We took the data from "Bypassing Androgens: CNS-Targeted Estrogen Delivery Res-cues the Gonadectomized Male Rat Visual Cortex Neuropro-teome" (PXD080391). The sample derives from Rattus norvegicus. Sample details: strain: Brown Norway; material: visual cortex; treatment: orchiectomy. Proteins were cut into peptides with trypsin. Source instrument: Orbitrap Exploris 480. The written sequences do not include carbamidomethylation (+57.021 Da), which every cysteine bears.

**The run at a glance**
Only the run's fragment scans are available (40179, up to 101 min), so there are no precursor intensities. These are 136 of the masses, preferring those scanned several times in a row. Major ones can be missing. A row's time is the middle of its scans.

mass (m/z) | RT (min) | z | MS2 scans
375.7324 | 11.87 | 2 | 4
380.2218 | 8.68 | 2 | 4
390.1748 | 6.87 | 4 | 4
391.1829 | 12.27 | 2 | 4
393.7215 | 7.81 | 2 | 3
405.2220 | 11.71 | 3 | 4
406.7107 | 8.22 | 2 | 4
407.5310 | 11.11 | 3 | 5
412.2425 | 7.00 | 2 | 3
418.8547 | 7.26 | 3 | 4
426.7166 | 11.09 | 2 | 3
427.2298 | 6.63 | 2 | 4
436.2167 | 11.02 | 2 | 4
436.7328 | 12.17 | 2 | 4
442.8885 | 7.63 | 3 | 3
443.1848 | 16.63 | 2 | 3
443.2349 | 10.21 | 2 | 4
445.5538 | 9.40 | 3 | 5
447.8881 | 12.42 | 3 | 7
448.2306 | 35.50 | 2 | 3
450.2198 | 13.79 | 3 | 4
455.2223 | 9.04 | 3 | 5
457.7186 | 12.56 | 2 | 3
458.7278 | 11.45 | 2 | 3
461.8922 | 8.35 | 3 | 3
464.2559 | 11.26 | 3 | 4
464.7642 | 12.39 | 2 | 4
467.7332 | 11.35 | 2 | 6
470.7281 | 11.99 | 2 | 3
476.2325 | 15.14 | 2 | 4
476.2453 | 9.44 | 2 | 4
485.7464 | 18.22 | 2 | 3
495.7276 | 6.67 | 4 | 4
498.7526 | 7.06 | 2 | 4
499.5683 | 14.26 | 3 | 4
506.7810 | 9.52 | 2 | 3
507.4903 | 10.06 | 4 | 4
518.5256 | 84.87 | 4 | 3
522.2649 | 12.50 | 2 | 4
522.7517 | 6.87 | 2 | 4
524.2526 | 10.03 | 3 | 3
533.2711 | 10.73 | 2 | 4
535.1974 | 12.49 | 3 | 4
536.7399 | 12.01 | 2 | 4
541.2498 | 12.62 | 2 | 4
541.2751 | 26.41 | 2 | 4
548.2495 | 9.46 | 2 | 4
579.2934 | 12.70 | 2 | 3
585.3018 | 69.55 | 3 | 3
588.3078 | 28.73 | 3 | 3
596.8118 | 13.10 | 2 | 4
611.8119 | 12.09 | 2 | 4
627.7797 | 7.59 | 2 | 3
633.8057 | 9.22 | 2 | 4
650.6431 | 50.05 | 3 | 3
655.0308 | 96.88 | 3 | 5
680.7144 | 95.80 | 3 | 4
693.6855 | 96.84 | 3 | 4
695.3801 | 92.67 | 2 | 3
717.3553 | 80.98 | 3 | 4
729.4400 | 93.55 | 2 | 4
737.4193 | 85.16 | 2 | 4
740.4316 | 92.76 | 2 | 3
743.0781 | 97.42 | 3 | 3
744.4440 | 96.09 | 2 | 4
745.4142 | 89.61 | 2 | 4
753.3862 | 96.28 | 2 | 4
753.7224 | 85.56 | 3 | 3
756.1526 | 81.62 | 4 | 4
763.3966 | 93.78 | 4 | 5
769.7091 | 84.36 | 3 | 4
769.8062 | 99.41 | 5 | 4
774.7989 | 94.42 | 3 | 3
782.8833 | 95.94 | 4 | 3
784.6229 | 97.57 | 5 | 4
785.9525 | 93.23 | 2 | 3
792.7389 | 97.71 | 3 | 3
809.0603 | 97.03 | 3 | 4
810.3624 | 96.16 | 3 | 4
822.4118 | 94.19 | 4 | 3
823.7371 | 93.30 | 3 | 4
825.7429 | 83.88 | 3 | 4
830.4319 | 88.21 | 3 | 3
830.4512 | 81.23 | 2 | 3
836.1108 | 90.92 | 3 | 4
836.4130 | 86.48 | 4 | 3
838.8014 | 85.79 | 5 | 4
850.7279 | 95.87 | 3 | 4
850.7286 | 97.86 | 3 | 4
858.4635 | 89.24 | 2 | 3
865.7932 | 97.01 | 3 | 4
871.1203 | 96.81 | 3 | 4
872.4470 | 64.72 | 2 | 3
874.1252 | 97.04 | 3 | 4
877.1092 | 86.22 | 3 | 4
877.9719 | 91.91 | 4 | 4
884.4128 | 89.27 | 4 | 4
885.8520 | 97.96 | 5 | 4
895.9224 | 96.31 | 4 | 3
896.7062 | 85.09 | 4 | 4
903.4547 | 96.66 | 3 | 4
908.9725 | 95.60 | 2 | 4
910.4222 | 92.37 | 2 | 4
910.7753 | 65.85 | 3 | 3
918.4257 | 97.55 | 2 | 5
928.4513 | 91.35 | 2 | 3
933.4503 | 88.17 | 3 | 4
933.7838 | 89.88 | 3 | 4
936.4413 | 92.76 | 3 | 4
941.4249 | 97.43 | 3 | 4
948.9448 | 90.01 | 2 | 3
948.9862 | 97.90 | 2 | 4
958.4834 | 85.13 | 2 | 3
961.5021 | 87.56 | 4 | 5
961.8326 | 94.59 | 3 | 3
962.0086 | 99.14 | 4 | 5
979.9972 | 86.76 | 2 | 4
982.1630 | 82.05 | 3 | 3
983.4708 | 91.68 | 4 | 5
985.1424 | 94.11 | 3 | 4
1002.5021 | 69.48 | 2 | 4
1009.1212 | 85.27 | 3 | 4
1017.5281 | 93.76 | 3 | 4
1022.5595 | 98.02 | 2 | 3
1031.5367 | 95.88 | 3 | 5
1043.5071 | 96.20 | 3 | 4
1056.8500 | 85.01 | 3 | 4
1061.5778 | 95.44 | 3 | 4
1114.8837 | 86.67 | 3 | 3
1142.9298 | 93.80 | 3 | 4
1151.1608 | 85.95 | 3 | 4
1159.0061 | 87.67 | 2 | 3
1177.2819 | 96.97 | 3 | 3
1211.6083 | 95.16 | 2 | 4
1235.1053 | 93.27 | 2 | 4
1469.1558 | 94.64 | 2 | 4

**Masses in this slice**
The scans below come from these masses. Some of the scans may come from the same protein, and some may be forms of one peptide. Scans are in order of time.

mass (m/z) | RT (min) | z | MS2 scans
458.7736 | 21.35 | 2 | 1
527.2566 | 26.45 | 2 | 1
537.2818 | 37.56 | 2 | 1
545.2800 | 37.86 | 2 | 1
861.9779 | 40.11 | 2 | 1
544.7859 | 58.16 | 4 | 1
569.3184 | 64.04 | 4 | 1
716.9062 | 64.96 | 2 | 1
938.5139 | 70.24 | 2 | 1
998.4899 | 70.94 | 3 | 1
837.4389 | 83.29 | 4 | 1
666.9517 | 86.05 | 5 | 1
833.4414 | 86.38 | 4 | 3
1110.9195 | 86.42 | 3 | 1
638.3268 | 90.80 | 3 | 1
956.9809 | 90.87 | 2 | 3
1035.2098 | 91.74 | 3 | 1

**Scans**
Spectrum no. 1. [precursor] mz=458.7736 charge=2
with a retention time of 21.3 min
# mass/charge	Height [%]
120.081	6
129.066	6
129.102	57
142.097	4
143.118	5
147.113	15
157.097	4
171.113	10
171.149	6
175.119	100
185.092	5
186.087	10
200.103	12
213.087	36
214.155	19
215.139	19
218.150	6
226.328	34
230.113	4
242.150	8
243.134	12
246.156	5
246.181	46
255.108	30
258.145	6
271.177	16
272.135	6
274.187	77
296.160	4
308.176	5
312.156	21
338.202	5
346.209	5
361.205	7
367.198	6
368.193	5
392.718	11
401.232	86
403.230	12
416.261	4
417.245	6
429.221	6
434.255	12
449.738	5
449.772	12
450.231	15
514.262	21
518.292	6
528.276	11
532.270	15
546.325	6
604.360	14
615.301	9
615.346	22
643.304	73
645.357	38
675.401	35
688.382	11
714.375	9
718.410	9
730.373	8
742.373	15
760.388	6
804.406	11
Likeliest peptide: QIAAVMKR (98%)
Identified fragments: y1 at 175.119, a2 at 214.155, b2 at 242.150, b3-NH3 at 296.160, y6++ at 338.202, b4-NH3 at 367.198, y3 at 434.255, p-H2O++ at 449.772, y5 at 604.360, y6 at 675.401

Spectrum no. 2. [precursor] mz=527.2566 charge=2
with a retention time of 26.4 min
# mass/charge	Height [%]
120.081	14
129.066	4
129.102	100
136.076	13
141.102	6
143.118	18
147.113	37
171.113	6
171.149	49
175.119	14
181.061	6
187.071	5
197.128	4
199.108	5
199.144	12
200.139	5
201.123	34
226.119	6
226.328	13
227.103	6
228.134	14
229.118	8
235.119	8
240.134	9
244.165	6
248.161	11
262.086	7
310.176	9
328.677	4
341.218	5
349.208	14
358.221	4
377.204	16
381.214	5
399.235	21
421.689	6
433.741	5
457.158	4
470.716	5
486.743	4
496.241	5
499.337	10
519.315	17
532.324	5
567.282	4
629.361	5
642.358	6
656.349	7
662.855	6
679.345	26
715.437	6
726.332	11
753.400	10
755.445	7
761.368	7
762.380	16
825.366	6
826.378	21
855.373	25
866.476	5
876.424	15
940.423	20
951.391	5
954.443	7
Likeliest peptide: INM(ox)CGLTTK (99%)
Identified fragments: y1-H2O at 129.102, y1 at 147.113, a2 at 200.139, b2 at 228.134, y2 at 248.161, y3 at 349.208, y8++ at 470.716, y5 at 519.315, y6 at 679.345, y7-CH4SO at 762.380, y7 at 826.378, y8-CH4SO at 876.424, y8 at 940.423

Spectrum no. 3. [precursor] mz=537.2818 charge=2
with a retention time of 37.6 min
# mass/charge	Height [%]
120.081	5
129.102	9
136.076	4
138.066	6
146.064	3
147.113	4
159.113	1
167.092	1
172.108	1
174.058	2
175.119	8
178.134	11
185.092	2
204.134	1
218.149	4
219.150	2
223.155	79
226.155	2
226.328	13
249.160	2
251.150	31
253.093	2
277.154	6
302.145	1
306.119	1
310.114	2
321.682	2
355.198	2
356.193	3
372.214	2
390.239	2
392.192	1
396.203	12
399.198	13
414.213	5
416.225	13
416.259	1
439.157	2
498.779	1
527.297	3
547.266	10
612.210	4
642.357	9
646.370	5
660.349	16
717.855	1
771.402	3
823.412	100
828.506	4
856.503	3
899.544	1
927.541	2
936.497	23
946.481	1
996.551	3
Likeliest peptide: HIYLMPSGR (99%)
Identified fragments: Y immonium at 136.076, y1 at 175.119, int PS at 185.092, a2 at 223.155, int IY-CO at 249.160, b2 at 251.150, int IY at 277.154, y3-NH3 at 302.145, int IYL at 390.239, b3-H2O at 396.203, y4-NH3 at 399.198, b3 at 414.213, y4 at 416.225, b4 at 527.297, y5 at 547.266, y6 at 660.349, y7 at 823.412, y8 at 936.497

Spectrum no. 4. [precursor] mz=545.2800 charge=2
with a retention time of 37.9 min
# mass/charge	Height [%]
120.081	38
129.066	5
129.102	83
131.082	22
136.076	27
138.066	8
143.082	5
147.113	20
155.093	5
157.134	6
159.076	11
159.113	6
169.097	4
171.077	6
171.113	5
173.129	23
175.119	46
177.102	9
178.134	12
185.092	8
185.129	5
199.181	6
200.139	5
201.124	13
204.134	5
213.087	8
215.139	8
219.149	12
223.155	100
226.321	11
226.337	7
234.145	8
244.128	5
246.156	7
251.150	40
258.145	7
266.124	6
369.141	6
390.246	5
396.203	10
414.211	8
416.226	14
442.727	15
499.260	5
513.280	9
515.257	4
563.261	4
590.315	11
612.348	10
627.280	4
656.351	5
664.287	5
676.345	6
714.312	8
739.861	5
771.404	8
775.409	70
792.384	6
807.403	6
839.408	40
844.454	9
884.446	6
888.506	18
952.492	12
Against scan 3, this peptide measures about 16.00 Da heavier. The peaks in common include scan 3's b2, b3, y1 and y4. Moved by the same mass: scan 3's y5 to 563.261, y6 to 676.345, y7 to 839.408, y8 to 952.492.
Likeliest peptide: HIYLM(ox)PSGR (99%)
Identified fragments: Y immonium at 136.076, y1 at 175.119, a2 at 223.155, b2 at 251.150, b3-H2O at 396.203, b3 at 414.211, y4 at 416.226, y5-CH4SO at 499.260, p-CH4SO++ at 513.280, y5 at 563.261, y6-CH4SO at 612.348, y6 at 676.345, y7-CH4SO at 775.409, y7 at 839.408, y8 at 952.492

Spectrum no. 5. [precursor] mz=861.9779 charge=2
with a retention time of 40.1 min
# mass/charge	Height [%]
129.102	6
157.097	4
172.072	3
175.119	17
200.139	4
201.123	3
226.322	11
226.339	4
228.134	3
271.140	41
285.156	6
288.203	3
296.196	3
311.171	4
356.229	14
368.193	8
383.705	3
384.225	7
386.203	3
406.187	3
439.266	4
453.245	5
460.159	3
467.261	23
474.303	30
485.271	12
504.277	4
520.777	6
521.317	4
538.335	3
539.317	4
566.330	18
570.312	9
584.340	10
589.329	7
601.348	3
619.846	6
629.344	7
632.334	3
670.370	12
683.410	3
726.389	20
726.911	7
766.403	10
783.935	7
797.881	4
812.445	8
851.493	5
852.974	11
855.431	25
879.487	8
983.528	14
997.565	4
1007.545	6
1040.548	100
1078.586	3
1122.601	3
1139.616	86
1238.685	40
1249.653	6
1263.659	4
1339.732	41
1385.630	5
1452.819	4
Likeliest peptide: VGNLTVVGKEHDSVLR (99%)
Identified fragments: a2 at 129.102, b2 at 157.097, int GN at 172.072, y1 at 175.119, int NL-CO at 200.139, int TV at 201.123, int NL at 228.134, b3 at 271.140, int GNL at 285.156, y2 at 288.203, a4 at 356.229, b4 at 384.225, int GNLT at 386.203, b5-H2O at 467.261, y4 at 474.303, b5 at 485.271, y9++ at 520.777, b6-H2O at 566.330, y10++ at 570.312, b6 at 584.340, y5 at 589.329, y11++ at 619.846, y12++ at 670.370, b7 at 683.410, y6 at 726.389, y13++ at 726.911, b15-NH3++ at 766.403, y14++ at 783.935, y15++ at 812.445, b9-NH3 at 851.493, p-H2O++ at 852.974, y7 at 855.431, y8 at 983.528, b10 at 997.565, y9 at 1040.548, y10 at 1139.616, y11 at 1238.685, b12 at 1249.653, y12 at 1339.732, y13 at 1452.819

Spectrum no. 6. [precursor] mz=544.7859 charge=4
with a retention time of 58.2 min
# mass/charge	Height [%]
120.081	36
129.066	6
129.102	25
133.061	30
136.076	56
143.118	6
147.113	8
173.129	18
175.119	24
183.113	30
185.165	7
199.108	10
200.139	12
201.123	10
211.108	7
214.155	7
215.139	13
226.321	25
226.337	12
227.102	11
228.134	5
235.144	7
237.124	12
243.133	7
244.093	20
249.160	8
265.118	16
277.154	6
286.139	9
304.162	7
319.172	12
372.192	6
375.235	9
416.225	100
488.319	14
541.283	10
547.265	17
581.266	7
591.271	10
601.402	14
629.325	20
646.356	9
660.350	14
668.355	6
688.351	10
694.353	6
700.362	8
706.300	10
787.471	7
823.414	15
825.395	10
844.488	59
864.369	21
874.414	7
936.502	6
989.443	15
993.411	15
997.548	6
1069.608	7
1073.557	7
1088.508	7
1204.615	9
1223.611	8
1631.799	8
Compared with scan 3, the neutral mass is about 1102.57 Da heavier. The peaks in common include scan 3's y1, y4, y5, y6, y7 and y8.
Likeliest peptide: QVEYLVNEKHIYLMPSGR (99%)
Identified fragments: Y immonium at 136.076, y1 at 175.119, a2 at 200.139, b2-NH3 at 211.108, b2 at 228.134, y3 at 319.172, y4 at 416.225, y5 at 547.265, y6 at 660.350, b11-H2O++ at 668.355, y7 at 823.414, y8 at 936.502, y9 at 1073.557, b10-NH3 at 1223.611
Likely also present: DQGGELLSLR/2 at m/z 544.29, with b2 at 244.093, y3 at 375.235, y4 at 488.319, y5 at 601.402, y7 at 787.471, y8 at 844.488

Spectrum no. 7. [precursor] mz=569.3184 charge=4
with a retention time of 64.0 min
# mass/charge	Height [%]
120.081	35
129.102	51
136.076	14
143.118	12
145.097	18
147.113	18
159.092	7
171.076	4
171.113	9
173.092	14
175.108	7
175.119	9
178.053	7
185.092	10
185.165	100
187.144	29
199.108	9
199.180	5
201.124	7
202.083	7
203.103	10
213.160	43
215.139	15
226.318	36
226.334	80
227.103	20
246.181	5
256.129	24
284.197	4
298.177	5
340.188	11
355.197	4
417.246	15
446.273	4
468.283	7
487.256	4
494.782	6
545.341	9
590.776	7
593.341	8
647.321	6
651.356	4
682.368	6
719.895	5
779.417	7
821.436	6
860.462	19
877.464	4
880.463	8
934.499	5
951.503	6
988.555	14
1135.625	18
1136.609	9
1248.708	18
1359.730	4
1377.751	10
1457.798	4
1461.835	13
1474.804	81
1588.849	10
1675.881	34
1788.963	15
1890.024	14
Likeliest peptide: IVATTLSNPELFKEWKGNVK (99%)
Identified fragments: F immonium at 120.081, y1-H2O at 129.102, int VA-CO at 143.118, int AT-CO at 145.097, y1 at 147.113, W immonium at 159.092, int VA at 171.113, int AT at 173.092, int TT-CO at 175.108, int TT-H2O at 185.092, a2 at 185.165, int TL-CO at 187.144, int PE-CO at 199.108, int LS at 201.124, int SN at 202.083, int TT at 203.103, b2 at 213.160, int TL at 215.139, int PE at 227.103, y2 at 246.181, b3 at 284.197, int PEL at 340.188, y4 at 417.246, b5-H2O at 468.283, int PELF at 487.256, y8++ at 494.782, y5 at 545.341, y7 at 860.462, y8 at 988.555, y9 at 1135.625, y10 at 1248.708, y11-H2O at 1359.730, y11 at 1377.751, y12 at 1474.804, y13 at 1588.849, y14 at 1675.881, y15 at 1788.963, y16 at 1890.024
Likely also present: TSATWFALSR/2 at m/z 570.30, with y1 at 175.119, y4 at 446.273, y5 at 593.341, y6 at 779.417, y7 at 880.463, y8 at 951.503

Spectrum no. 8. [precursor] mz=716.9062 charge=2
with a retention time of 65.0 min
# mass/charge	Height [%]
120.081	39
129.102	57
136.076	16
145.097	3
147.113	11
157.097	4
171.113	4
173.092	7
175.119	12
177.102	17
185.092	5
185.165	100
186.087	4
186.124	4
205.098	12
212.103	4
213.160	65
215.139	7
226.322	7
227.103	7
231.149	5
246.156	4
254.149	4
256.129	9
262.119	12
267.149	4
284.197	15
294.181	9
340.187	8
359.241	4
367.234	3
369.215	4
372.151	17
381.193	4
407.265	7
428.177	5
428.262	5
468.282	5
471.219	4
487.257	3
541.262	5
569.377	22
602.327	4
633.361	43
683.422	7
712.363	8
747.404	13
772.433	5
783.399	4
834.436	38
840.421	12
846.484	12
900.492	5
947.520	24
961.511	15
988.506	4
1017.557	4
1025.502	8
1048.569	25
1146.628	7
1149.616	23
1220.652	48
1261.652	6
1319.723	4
Against scan 7, this peptide measures about 841.45 Da lighter. Recurring here: scan 7's b2, b3 and y1. Shifted by that mass: scan 7's y9 to 294.181 (y2 here), y10 to 407.265 (y3 here), y12 to 633.361 (y5 here), y13 to 747.404 (y6 here), y14 to 834.436 (y7 here).
Likeliest peptide: IVATTLSNPELFK (99%)
Identified fragments: F immonium at 120.081, y1-H2O at 129.102, int AT-CO at 145.097, y1 at 147.113, int VA at 171.113, int AT at 173.092, a2 at 185.165, int NP at 212.103, b2 at 213.160, int TL at 215.139, int PE at 227.103, b3 at 284.197, y2 at 294.181, int PEL at 340.187, b4-H2O at 367.234, y3 at 407.265, int SNPE at 428.177, b5-H2O at 468.282, int PELF at 487.257, y5 at 633.361, y6 at 747.404, y7 at 834.436, y8 at 947.520, y9 at 1048.569, y10 at 1149.616, y11 at 1220.652, y12 at 1319.723
Likely also present: GFGFGQGAGALVHSE/2 at m/z 717.34, with b2 at 205.098, b3 at 262.119, y3 at 372.151, y4 at 471.219, y7 at 712.363, y8 at 783.399, y9 at 840.421, y11 at 1025.502

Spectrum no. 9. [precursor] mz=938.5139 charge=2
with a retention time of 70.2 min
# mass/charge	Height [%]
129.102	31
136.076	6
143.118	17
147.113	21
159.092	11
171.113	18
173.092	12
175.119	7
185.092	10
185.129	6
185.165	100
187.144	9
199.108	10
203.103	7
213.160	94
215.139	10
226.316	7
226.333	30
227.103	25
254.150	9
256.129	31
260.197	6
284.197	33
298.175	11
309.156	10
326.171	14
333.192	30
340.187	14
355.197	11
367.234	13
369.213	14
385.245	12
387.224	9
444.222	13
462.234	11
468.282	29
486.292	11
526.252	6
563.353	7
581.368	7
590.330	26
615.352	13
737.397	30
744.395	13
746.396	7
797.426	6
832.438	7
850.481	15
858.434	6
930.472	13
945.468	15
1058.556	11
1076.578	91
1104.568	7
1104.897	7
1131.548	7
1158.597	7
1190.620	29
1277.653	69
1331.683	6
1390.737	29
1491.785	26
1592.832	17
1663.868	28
Compared with scan 7, the neutral mass is about 398.23 Da lighter. Shared peaks include scan 7's b2, b3 and y1. Moved by the same mass: scan 7's y7 to 462.234 (y3 here), y8 to 590.330 (y4 here), y9 to 737.397 (y5 here), y10 to 850.481 (y6 here), y12 to 1076.578 (y8 here).
Likeliest peptide: IVATTLSNPELFKEWK (99%)
Identified fragments: y1-H2O at 129.102, int VA-CO at 143.118, y1 at 147.113, W immonium at 159.092, int VA at 171.113, int AT at 173.092, int TT-H2O at 185.092, a2 at 185.165, int TL-CO at 187.144, int PE-CO at 199.108, int TT at 203.103, b2 at 213.160, int TL at 215.139, int PE at 227.103, b3 at 284.197, y2 at 333.192, int PEL at 340.187, b4-H2O at 367.234, b4 at 385.245, int ATTL at 387.224, y3-H2O at 444.222, y3 at 462.234, b5-H2O at 468.282, b5 at 486.292, b6-H2O at 581.368, y4 at 590.330, int PELFK at 615.352, y5 at 737.397, int PELFKE at 744.395, y12++ at 746.396, y14++ at 832.438, y6 at 850.481, y8 at 1076.578, y9 at 1190.620, y10 at 1277.653, y11 at 1390.737, y12 at 1491.785, y13 at 1592.832, y14 at 1663.868

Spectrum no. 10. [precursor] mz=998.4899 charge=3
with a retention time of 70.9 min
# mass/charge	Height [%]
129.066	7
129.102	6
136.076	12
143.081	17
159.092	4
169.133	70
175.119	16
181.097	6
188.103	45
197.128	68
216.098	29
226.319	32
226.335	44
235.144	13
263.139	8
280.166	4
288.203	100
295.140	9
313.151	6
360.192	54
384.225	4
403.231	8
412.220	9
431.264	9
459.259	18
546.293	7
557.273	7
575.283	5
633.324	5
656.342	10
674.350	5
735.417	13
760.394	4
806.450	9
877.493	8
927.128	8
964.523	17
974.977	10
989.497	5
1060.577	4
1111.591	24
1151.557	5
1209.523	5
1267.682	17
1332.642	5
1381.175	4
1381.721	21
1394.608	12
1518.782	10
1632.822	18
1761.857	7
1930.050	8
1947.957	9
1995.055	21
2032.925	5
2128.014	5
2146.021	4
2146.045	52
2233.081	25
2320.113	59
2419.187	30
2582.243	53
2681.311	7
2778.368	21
Likeliest peptide: NTPVYVSSPTWENHNGVFSAAGFKDIR (99%)
Identified fragments: int AG at 129.066, Y immonium at 136.076, int AA at 143.081, W immonium at 159.092, int PV-CO at 169.133, y1 at 175.119, a2 at 188.103, int PV at 197.128, b2 at 216.098, int VY-CO at 235.144, int VY at 263.139, y2 at 288.203, b3-H2O at 295.140, b3 at 313.151, int PVY at 360.192, a4 at 384.225, y3 at 403.231, b4 at 412.220, int PVYV at 459.259, int PVYVS at 546.293, b5-H2O at 557.273, b5 at 575.283, int PVYVSS at 633.324, b6-H2O at 656.342, b6 at 674.350, y6 at 735.417, y7 at 806.450, y8 at 877.493, y9 at 964.523, y10 at 1111.591, y21-H2O++ at 1151.557, y12 at 1267.682, y24-NH3++ at 1332.642, y25-NH3++ at 1381.175, y13 at 1381.721, y14 at 1518.782, y15 at 1632.822, y16 at 1761.857, y17 at 1947.957, y19 at 2146.045, y20 at 2233.081, y21 at 2320.113, y22 at 2419.187, y23 at 2582.243, y24 at 2681.311, y25 at 2778.368

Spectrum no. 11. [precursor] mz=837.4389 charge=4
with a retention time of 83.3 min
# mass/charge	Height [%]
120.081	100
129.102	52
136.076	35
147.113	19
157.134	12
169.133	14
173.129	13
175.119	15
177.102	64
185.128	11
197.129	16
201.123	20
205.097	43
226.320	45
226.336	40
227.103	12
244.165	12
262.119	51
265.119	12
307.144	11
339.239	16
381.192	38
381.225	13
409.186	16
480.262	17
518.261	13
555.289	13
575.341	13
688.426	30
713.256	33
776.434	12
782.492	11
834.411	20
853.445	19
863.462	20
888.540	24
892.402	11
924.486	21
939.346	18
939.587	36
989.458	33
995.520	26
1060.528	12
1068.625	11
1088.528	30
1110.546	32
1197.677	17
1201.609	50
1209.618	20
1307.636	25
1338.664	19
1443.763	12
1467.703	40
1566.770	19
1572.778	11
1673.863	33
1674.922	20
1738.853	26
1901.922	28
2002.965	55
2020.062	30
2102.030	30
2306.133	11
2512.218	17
Likeliest peptide: ARLEALKTPGTWSHITEQIGM(ox)FSFTGLNPK (60%)
Identified fragments: F immonium at 120.081, y1-H2O at 129.102, y1 at 147.113, y2 at 244.165, y7 at 776.434, b7 at 782.492, y15-H2O++ at 834.411, y8 at 863.462, y24-NH3++ at 1338.664, y14-H2O at 1566.770, p++ at 1673.863, b18 at 2020.062
Likely also present: GFGFVTYATVEEVDAAMNARPHK/3 at m/z 837.41, with b2 at 205.097, b3 at 262.119, y3 at 381.225, b4 at 409.186, y7 at 853.445, y8 at 924.486, y9 at 995.520, y10 at 1110.546, y11 at 1209.618, y13 at 1467.703, y16 at 1738.853, y17 at 1901.922, y18 at 2002.965, y19 at 2102.030, y21 at 2306.133

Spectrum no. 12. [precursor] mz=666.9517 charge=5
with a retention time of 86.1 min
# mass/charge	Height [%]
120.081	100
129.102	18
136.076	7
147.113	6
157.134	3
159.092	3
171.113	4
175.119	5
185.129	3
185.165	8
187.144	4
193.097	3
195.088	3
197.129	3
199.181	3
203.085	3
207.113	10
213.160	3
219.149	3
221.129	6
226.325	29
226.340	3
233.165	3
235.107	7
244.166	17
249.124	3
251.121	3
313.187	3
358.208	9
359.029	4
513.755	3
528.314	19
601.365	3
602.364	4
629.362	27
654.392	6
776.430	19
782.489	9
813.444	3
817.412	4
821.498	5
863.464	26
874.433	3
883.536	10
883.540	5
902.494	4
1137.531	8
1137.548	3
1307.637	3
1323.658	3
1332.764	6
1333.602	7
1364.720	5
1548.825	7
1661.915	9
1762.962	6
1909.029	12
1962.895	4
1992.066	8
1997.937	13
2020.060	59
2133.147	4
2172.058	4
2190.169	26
Likeliest peptide: ARLEALKTPGTWSHITEQIGMFSFTGLNPK (99%)
Identified fragments: F immonium at 120.081, y1-H2O at 129.102, y1 at 147.113, int AL-CO at 157.134, W immonium at 159.092, int IG at 171.113, int AL at 185.129, int FS-CO at 207.113, int FT-CO at 221.129, int FS at 235.107, y2 at 244.166, int FT at 249.124, y3 at 358.208, y5 at 528.314, y6 at 629.362, b6 at 654.392, y7 at 776.430, b7 at 782.489, y8 at 863.464, b8 at 883.536, b14 at 1548.825, b15 at 1661.915, b16 at 1762.962, a18 at 1992.066, b18 at 2020.060, b19 at 2133.147, b20 at 2190.169

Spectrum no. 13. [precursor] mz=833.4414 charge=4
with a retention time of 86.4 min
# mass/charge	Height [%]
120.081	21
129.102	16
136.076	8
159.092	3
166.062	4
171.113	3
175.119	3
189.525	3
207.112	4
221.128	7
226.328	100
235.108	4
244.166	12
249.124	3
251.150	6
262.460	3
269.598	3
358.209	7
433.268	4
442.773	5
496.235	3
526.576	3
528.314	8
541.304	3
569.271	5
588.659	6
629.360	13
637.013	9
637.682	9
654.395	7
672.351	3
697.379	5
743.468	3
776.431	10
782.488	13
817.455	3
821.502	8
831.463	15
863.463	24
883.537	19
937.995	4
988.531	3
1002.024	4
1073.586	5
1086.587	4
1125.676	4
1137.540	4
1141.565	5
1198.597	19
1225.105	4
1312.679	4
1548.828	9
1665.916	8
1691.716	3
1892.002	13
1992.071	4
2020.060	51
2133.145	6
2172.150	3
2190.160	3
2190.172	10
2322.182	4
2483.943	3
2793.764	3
The same neutral mass as scan 12, at another charge and at about the same time. Shared peaks include that scan's b19, b20, y2, y3, y5, y6, y7 and y8.
Likeliest peptide: ARLEALKTPGTWSHITEQIGMFSFTGLNPK (99%)
Identified fragments: F immonium at 120.081, y1-H2O at 129.102, W immonium at 159.092, int IG at 171.113, int FS-CO at 207.112, int FT-CO at 221.128, int FS at 235.108, y2 at 244.166, int FT at 249.124, int HI at 251.150, y3 at 358.209, b8-H2O++ at 433.268, y5 at 528.314, b5 at 541.304, y6 at 629.360, b6 at 654.395, b13-H2O++ at 697.379, y7 at 776.431, b7 at 782.488, b15++ at 831.463, y8 at 863.463, b8 at 883.537, b17-NH3++ at 937.995, b18-NH3++ at 1002.024, b20-H2O++ at 1086.587, y10 at 1141.565, y11 at 1198.597, b14 at 1548.828, b17 at 1892.002, a18 at 1992.071, b18 at 2020.060, b19 at 2133.145, b20-H2O at 2172.150, b20 at 2190.172

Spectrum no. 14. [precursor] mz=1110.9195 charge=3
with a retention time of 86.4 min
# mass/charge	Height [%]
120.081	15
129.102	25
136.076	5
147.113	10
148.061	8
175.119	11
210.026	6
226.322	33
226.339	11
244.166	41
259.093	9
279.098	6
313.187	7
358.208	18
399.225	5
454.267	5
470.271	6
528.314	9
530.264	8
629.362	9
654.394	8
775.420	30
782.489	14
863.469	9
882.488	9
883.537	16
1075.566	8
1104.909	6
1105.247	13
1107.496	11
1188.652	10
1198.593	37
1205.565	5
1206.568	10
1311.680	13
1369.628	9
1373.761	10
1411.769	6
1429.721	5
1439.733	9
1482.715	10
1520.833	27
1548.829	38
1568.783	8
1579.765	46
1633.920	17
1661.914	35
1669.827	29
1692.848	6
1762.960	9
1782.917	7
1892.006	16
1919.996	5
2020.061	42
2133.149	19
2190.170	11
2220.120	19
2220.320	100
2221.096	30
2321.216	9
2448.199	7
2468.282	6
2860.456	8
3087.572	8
The same neutral mass as scan 13, in a different charge state and at about the same time. Recurring here: that scan's b19, b20, y2, y3, y5, y6, y8 and y11.
Likeliest peptide: ARLEALKTPGTWSHITEQIGMFSFTGLNPK (99%)
Identified fragments: F immonium at 120.081, y1-H2O at 129.102, y1 at 147.113, y2 at 244.166, y3 at 358.208, y4-NH3 at 454.267, b4 at 470.271, y5 at 528.314, y6 at 629.362, b6 at 654.394, b7 at 782.489, y8 at 863.469, b8 at 883.537, p-H2O+++ at 1104.909, p-NH3+++ at 1105.247, y11 at 1198.593, y12 at 1311.680, b13 at 1411.769, y13 at 1439.733, a14 at 1520.833, b14 at 1548.829, y14 at 1568.783, a15 at 1633.920, b15 at 1661.914, y15 at 1669.827, b16 at 1762.960, y16 at 1782.917, b17 at 1892.006, b18 at 2020.061, b19 at 2133.149, b20 at 2190.170, b21 at 2321.216, y22 at 2448.199, b22 at 2468.282, b26 at 2860.456, b28 at 3087.572

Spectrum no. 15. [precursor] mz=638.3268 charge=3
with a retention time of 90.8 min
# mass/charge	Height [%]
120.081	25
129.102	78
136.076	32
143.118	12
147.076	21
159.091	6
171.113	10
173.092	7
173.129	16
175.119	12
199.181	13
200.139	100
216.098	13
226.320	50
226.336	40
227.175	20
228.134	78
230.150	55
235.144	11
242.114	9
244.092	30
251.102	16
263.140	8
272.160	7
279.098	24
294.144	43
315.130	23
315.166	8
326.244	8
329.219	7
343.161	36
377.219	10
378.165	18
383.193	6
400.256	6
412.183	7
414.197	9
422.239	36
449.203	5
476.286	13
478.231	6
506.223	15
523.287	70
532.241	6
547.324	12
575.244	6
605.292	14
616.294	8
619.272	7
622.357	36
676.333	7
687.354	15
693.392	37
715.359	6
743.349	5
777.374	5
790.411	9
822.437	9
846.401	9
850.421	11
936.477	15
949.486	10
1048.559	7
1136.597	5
Likeliest peptide: NLDYVATSINEAVTKFQ (99%)
Identified fragments: F immonium at 120.081, Y immonium at 136.076, int VA-CO at 143.118, y1 at 147.076, int VA at 171.113, int AT at 173.092, a2 at 200.139, int NE-CO at 216.098, b2 at 228.134, int TK at 230.150, int YV-CO at 235.144, int NE at 244.092, int DY-CO at 251.102, int YV at 263.140, int VAT at 272.160, int DY at 279.098, y2 at 294.144, int NEA at 315.130, a3 at 315.166, int VTK at 329.219, b3 at 343.161, int TKF at 377.219, int DYV at 378.165, int AVTK at 400.256, int NEAV at 414.197, y3 at 422.239, int DYVA at 449.203, int VTKF at 476.286, a4 at 478.231, b4 at 506.223, y4 at 523.287, b5 at 605.292, y5 at 622.357, b6 at 676.333, y6 at 693.392, b7 at 777.374, y7 at 822.437, b8-H2O at 846.401, y8 at 936.477, y10 at 1136.597
Likely also present: LLVVYPWTQR/2 at m/z 637.87, with y1 at 175.119, b2 at 227.175, b3 at 326.244, y5 at 687.354, y6 at 850.421, y7 at 949.486, y8 at 1048.559

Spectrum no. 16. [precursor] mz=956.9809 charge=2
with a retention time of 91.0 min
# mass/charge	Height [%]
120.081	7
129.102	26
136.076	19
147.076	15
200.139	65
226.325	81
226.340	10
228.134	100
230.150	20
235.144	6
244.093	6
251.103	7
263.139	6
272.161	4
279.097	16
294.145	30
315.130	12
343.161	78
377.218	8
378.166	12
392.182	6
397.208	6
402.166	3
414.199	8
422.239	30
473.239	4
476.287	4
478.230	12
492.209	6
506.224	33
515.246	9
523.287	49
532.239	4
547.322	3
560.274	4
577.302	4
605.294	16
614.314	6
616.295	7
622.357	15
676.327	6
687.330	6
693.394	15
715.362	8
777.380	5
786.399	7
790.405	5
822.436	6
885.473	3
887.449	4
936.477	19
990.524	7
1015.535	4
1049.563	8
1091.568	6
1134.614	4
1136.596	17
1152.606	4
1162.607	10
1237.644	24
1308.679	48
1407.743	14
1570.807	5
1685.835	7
Same neutral mass as scan 15, at another charge and at about the same time. Recurring here: scan 15's y2, y3, y4, y5, y6, y7, y8 and y10.
Likeliest peptide: NLDYVATSINEAVTKFQ (90%)
Identified fragments: F immonium at 120.081, Y immonium at 136.076, y1 at 147.076, a2 at 200.139, b2 at 228.134, int TK at 230.150, int YV-CO at 235.144, int NE at 244.093, int DY-CO at 251.103, int YV at 263.139, int VAT at 272.161, int DY at 279.097, y2 at 294.145, int NEA at 315.130, b3 at 343.161, int TKF at 377.218, int DYV at 378.166, int LDY at 392.182, int NEAV at 414.199, y3 at 422.239, int VTKF at 476.287, a4 at 478.230, b4 at 506.224, y4 at 523.287, a5 at 577.302, b5 at 605.294, y5 at 622.357, b6 at 676.327, y6 at 693.394, b7 at 777.380, y7 at 822.436, y8 at 936.477, y9 at 1049.563, y10 at 1136.596, y11 at 1237.644, y12 at 1308.679, y13 at 1407.743, y14 at 1570.807, y15 at 1685.835

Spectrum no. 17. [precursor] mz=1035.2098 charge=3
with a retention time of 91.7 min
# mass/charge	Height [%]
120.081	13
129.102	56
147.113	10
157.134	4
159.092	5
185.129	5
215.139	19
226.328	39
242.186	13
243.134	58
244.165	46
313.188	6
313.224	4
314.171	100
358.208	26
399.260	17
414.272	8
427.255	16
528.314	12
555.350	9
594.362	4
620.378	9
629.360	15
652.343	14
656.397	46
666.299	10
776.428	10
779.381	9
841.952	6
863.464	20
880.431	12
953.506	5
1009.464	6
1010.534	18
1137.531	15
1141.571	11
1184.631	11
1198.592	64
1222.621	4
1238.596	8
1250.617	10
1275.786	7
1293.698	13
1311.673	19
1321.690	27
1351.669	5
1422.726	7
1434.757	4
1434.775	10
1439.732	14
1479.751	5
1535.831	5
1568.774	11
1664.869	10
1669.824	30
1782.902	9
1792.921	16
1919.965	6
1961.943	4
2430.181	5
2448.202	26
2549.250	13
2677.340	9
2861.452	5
Relative to scan 12, the neutral mass is about 227.11 Da lighter. The peaks in common include scan 12's y1, y2, y3, y5, y6, y7 and y8. Moved by the same mass: scan 12's b14 to 1321.690 (b12 here), b15 to 1434.775 (b13 here), b16 to 1535.831 (b14 here), b18 to 1792.921 (b16 here).
Likeliest peptide: LEALKTPGTWSHITEQIGMFSFTGLNPK (90%)
Identified fragments: F immonium at 120.081, y1-H2O at 129.102, y1 at 147.113, int AL-CO at 157.134, W immonium at 159.092, int AL at 185.129, a2 at 215.139, int LK at 242.186, b2 at 243.134, y2 at 244.165, int ALK at 313.224, b3 at 314.171, y3 at 358.208, a4 at 399.260, int ALKT at 414.272, b4 at 427.255, y5 at 528.314, b5 at 555.350, y6 at 629.360, b12-H2O++ at 652.343, b6 at 656.397, int PGTWSH at 666.299, y7 at 776.428, y8 at 863.464, b17++ at 953.506, y9 at 1010.534, y10 at 1141.571, b11 at 1184.631, y11 at 1198.592, a12 at 1293.698, y12 at 1311.673, b12 at 1321.690, b13 at 1434.775, y13 at 1439.732, b14 at 1535.831, y14 at 1568.774, b15 at 1664.869, y15 at 1669.824, y16 at 1782.902, b16 at 1792.921, y17 at 1919.965, y22-H2O at 2430.181, y22 at 2448.202, y23 at 2549.250, y24 at 2677.340, y26 at 2861.452

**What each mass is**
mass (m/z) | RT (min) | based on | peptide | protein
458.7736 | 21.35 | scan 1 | QIAAVMKR | Got1
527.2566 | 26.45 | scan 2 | INM(ox)CGLTTK | Got1
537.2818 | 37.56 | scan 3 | HIYLMPSGR | Got1
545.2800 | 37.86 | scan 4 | HIYLM(ox)PSGR | Got1
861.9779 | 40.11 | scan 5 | VGNLTVVGKEHDSVLR | Got1
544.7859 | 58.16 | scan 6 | QVEYLVNEKHIYLMPSGR | Got1
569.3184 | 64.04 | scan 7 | IVATTLSNPELFKEWKGNVK | Got1
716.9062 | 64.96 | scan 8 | IVATTLSNPELFK | Got1
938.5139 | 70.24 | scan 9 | IVATTLSNPELFKEWK | Got1
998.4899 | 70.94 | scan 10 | NTPVYVSSPTWENHNGVFSAAGFKDIR | Got1
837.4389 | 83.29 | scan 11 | ARLEALKTPGTWSHITEQIGM(ox)FSFTGLNPK (uncertain) | Got1, if the peptide is right
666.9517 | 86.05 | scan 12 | ARLEALKTPGTWSHITEQIGMFSFTGLNPK | Got1
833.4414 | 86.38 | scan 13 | ARLEALKTPGTWSHITEQIGMFSFTGLNPK | Got1
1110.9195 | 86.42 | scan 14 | ARLEALKTPGTWSHITEQIGMFSFTGLNPK | Got1
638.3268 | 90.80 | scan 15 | NLDYVATSINEAVTKFQ | Got1
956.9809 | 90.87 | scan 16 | NLDYVATSINEAVTKFQ | Got1
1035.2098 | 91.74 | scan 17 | LEALKTPGTWSHITEQIGMFSFTGLNPK | Got1

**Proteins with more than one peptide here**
- Scans 1, 2, 3, 4, 5, 6, 7, 8, 9, 10, 12, 13, 14, 15, 16 and 17: 12 peptides of Aspartate aminotransferase, cytoplasmic (Got1, P13221). These scans cover residues 131-157, 208-215, 268-283, 306-325 and 340-413 of its 413 residues. Scan 11 may belong here too.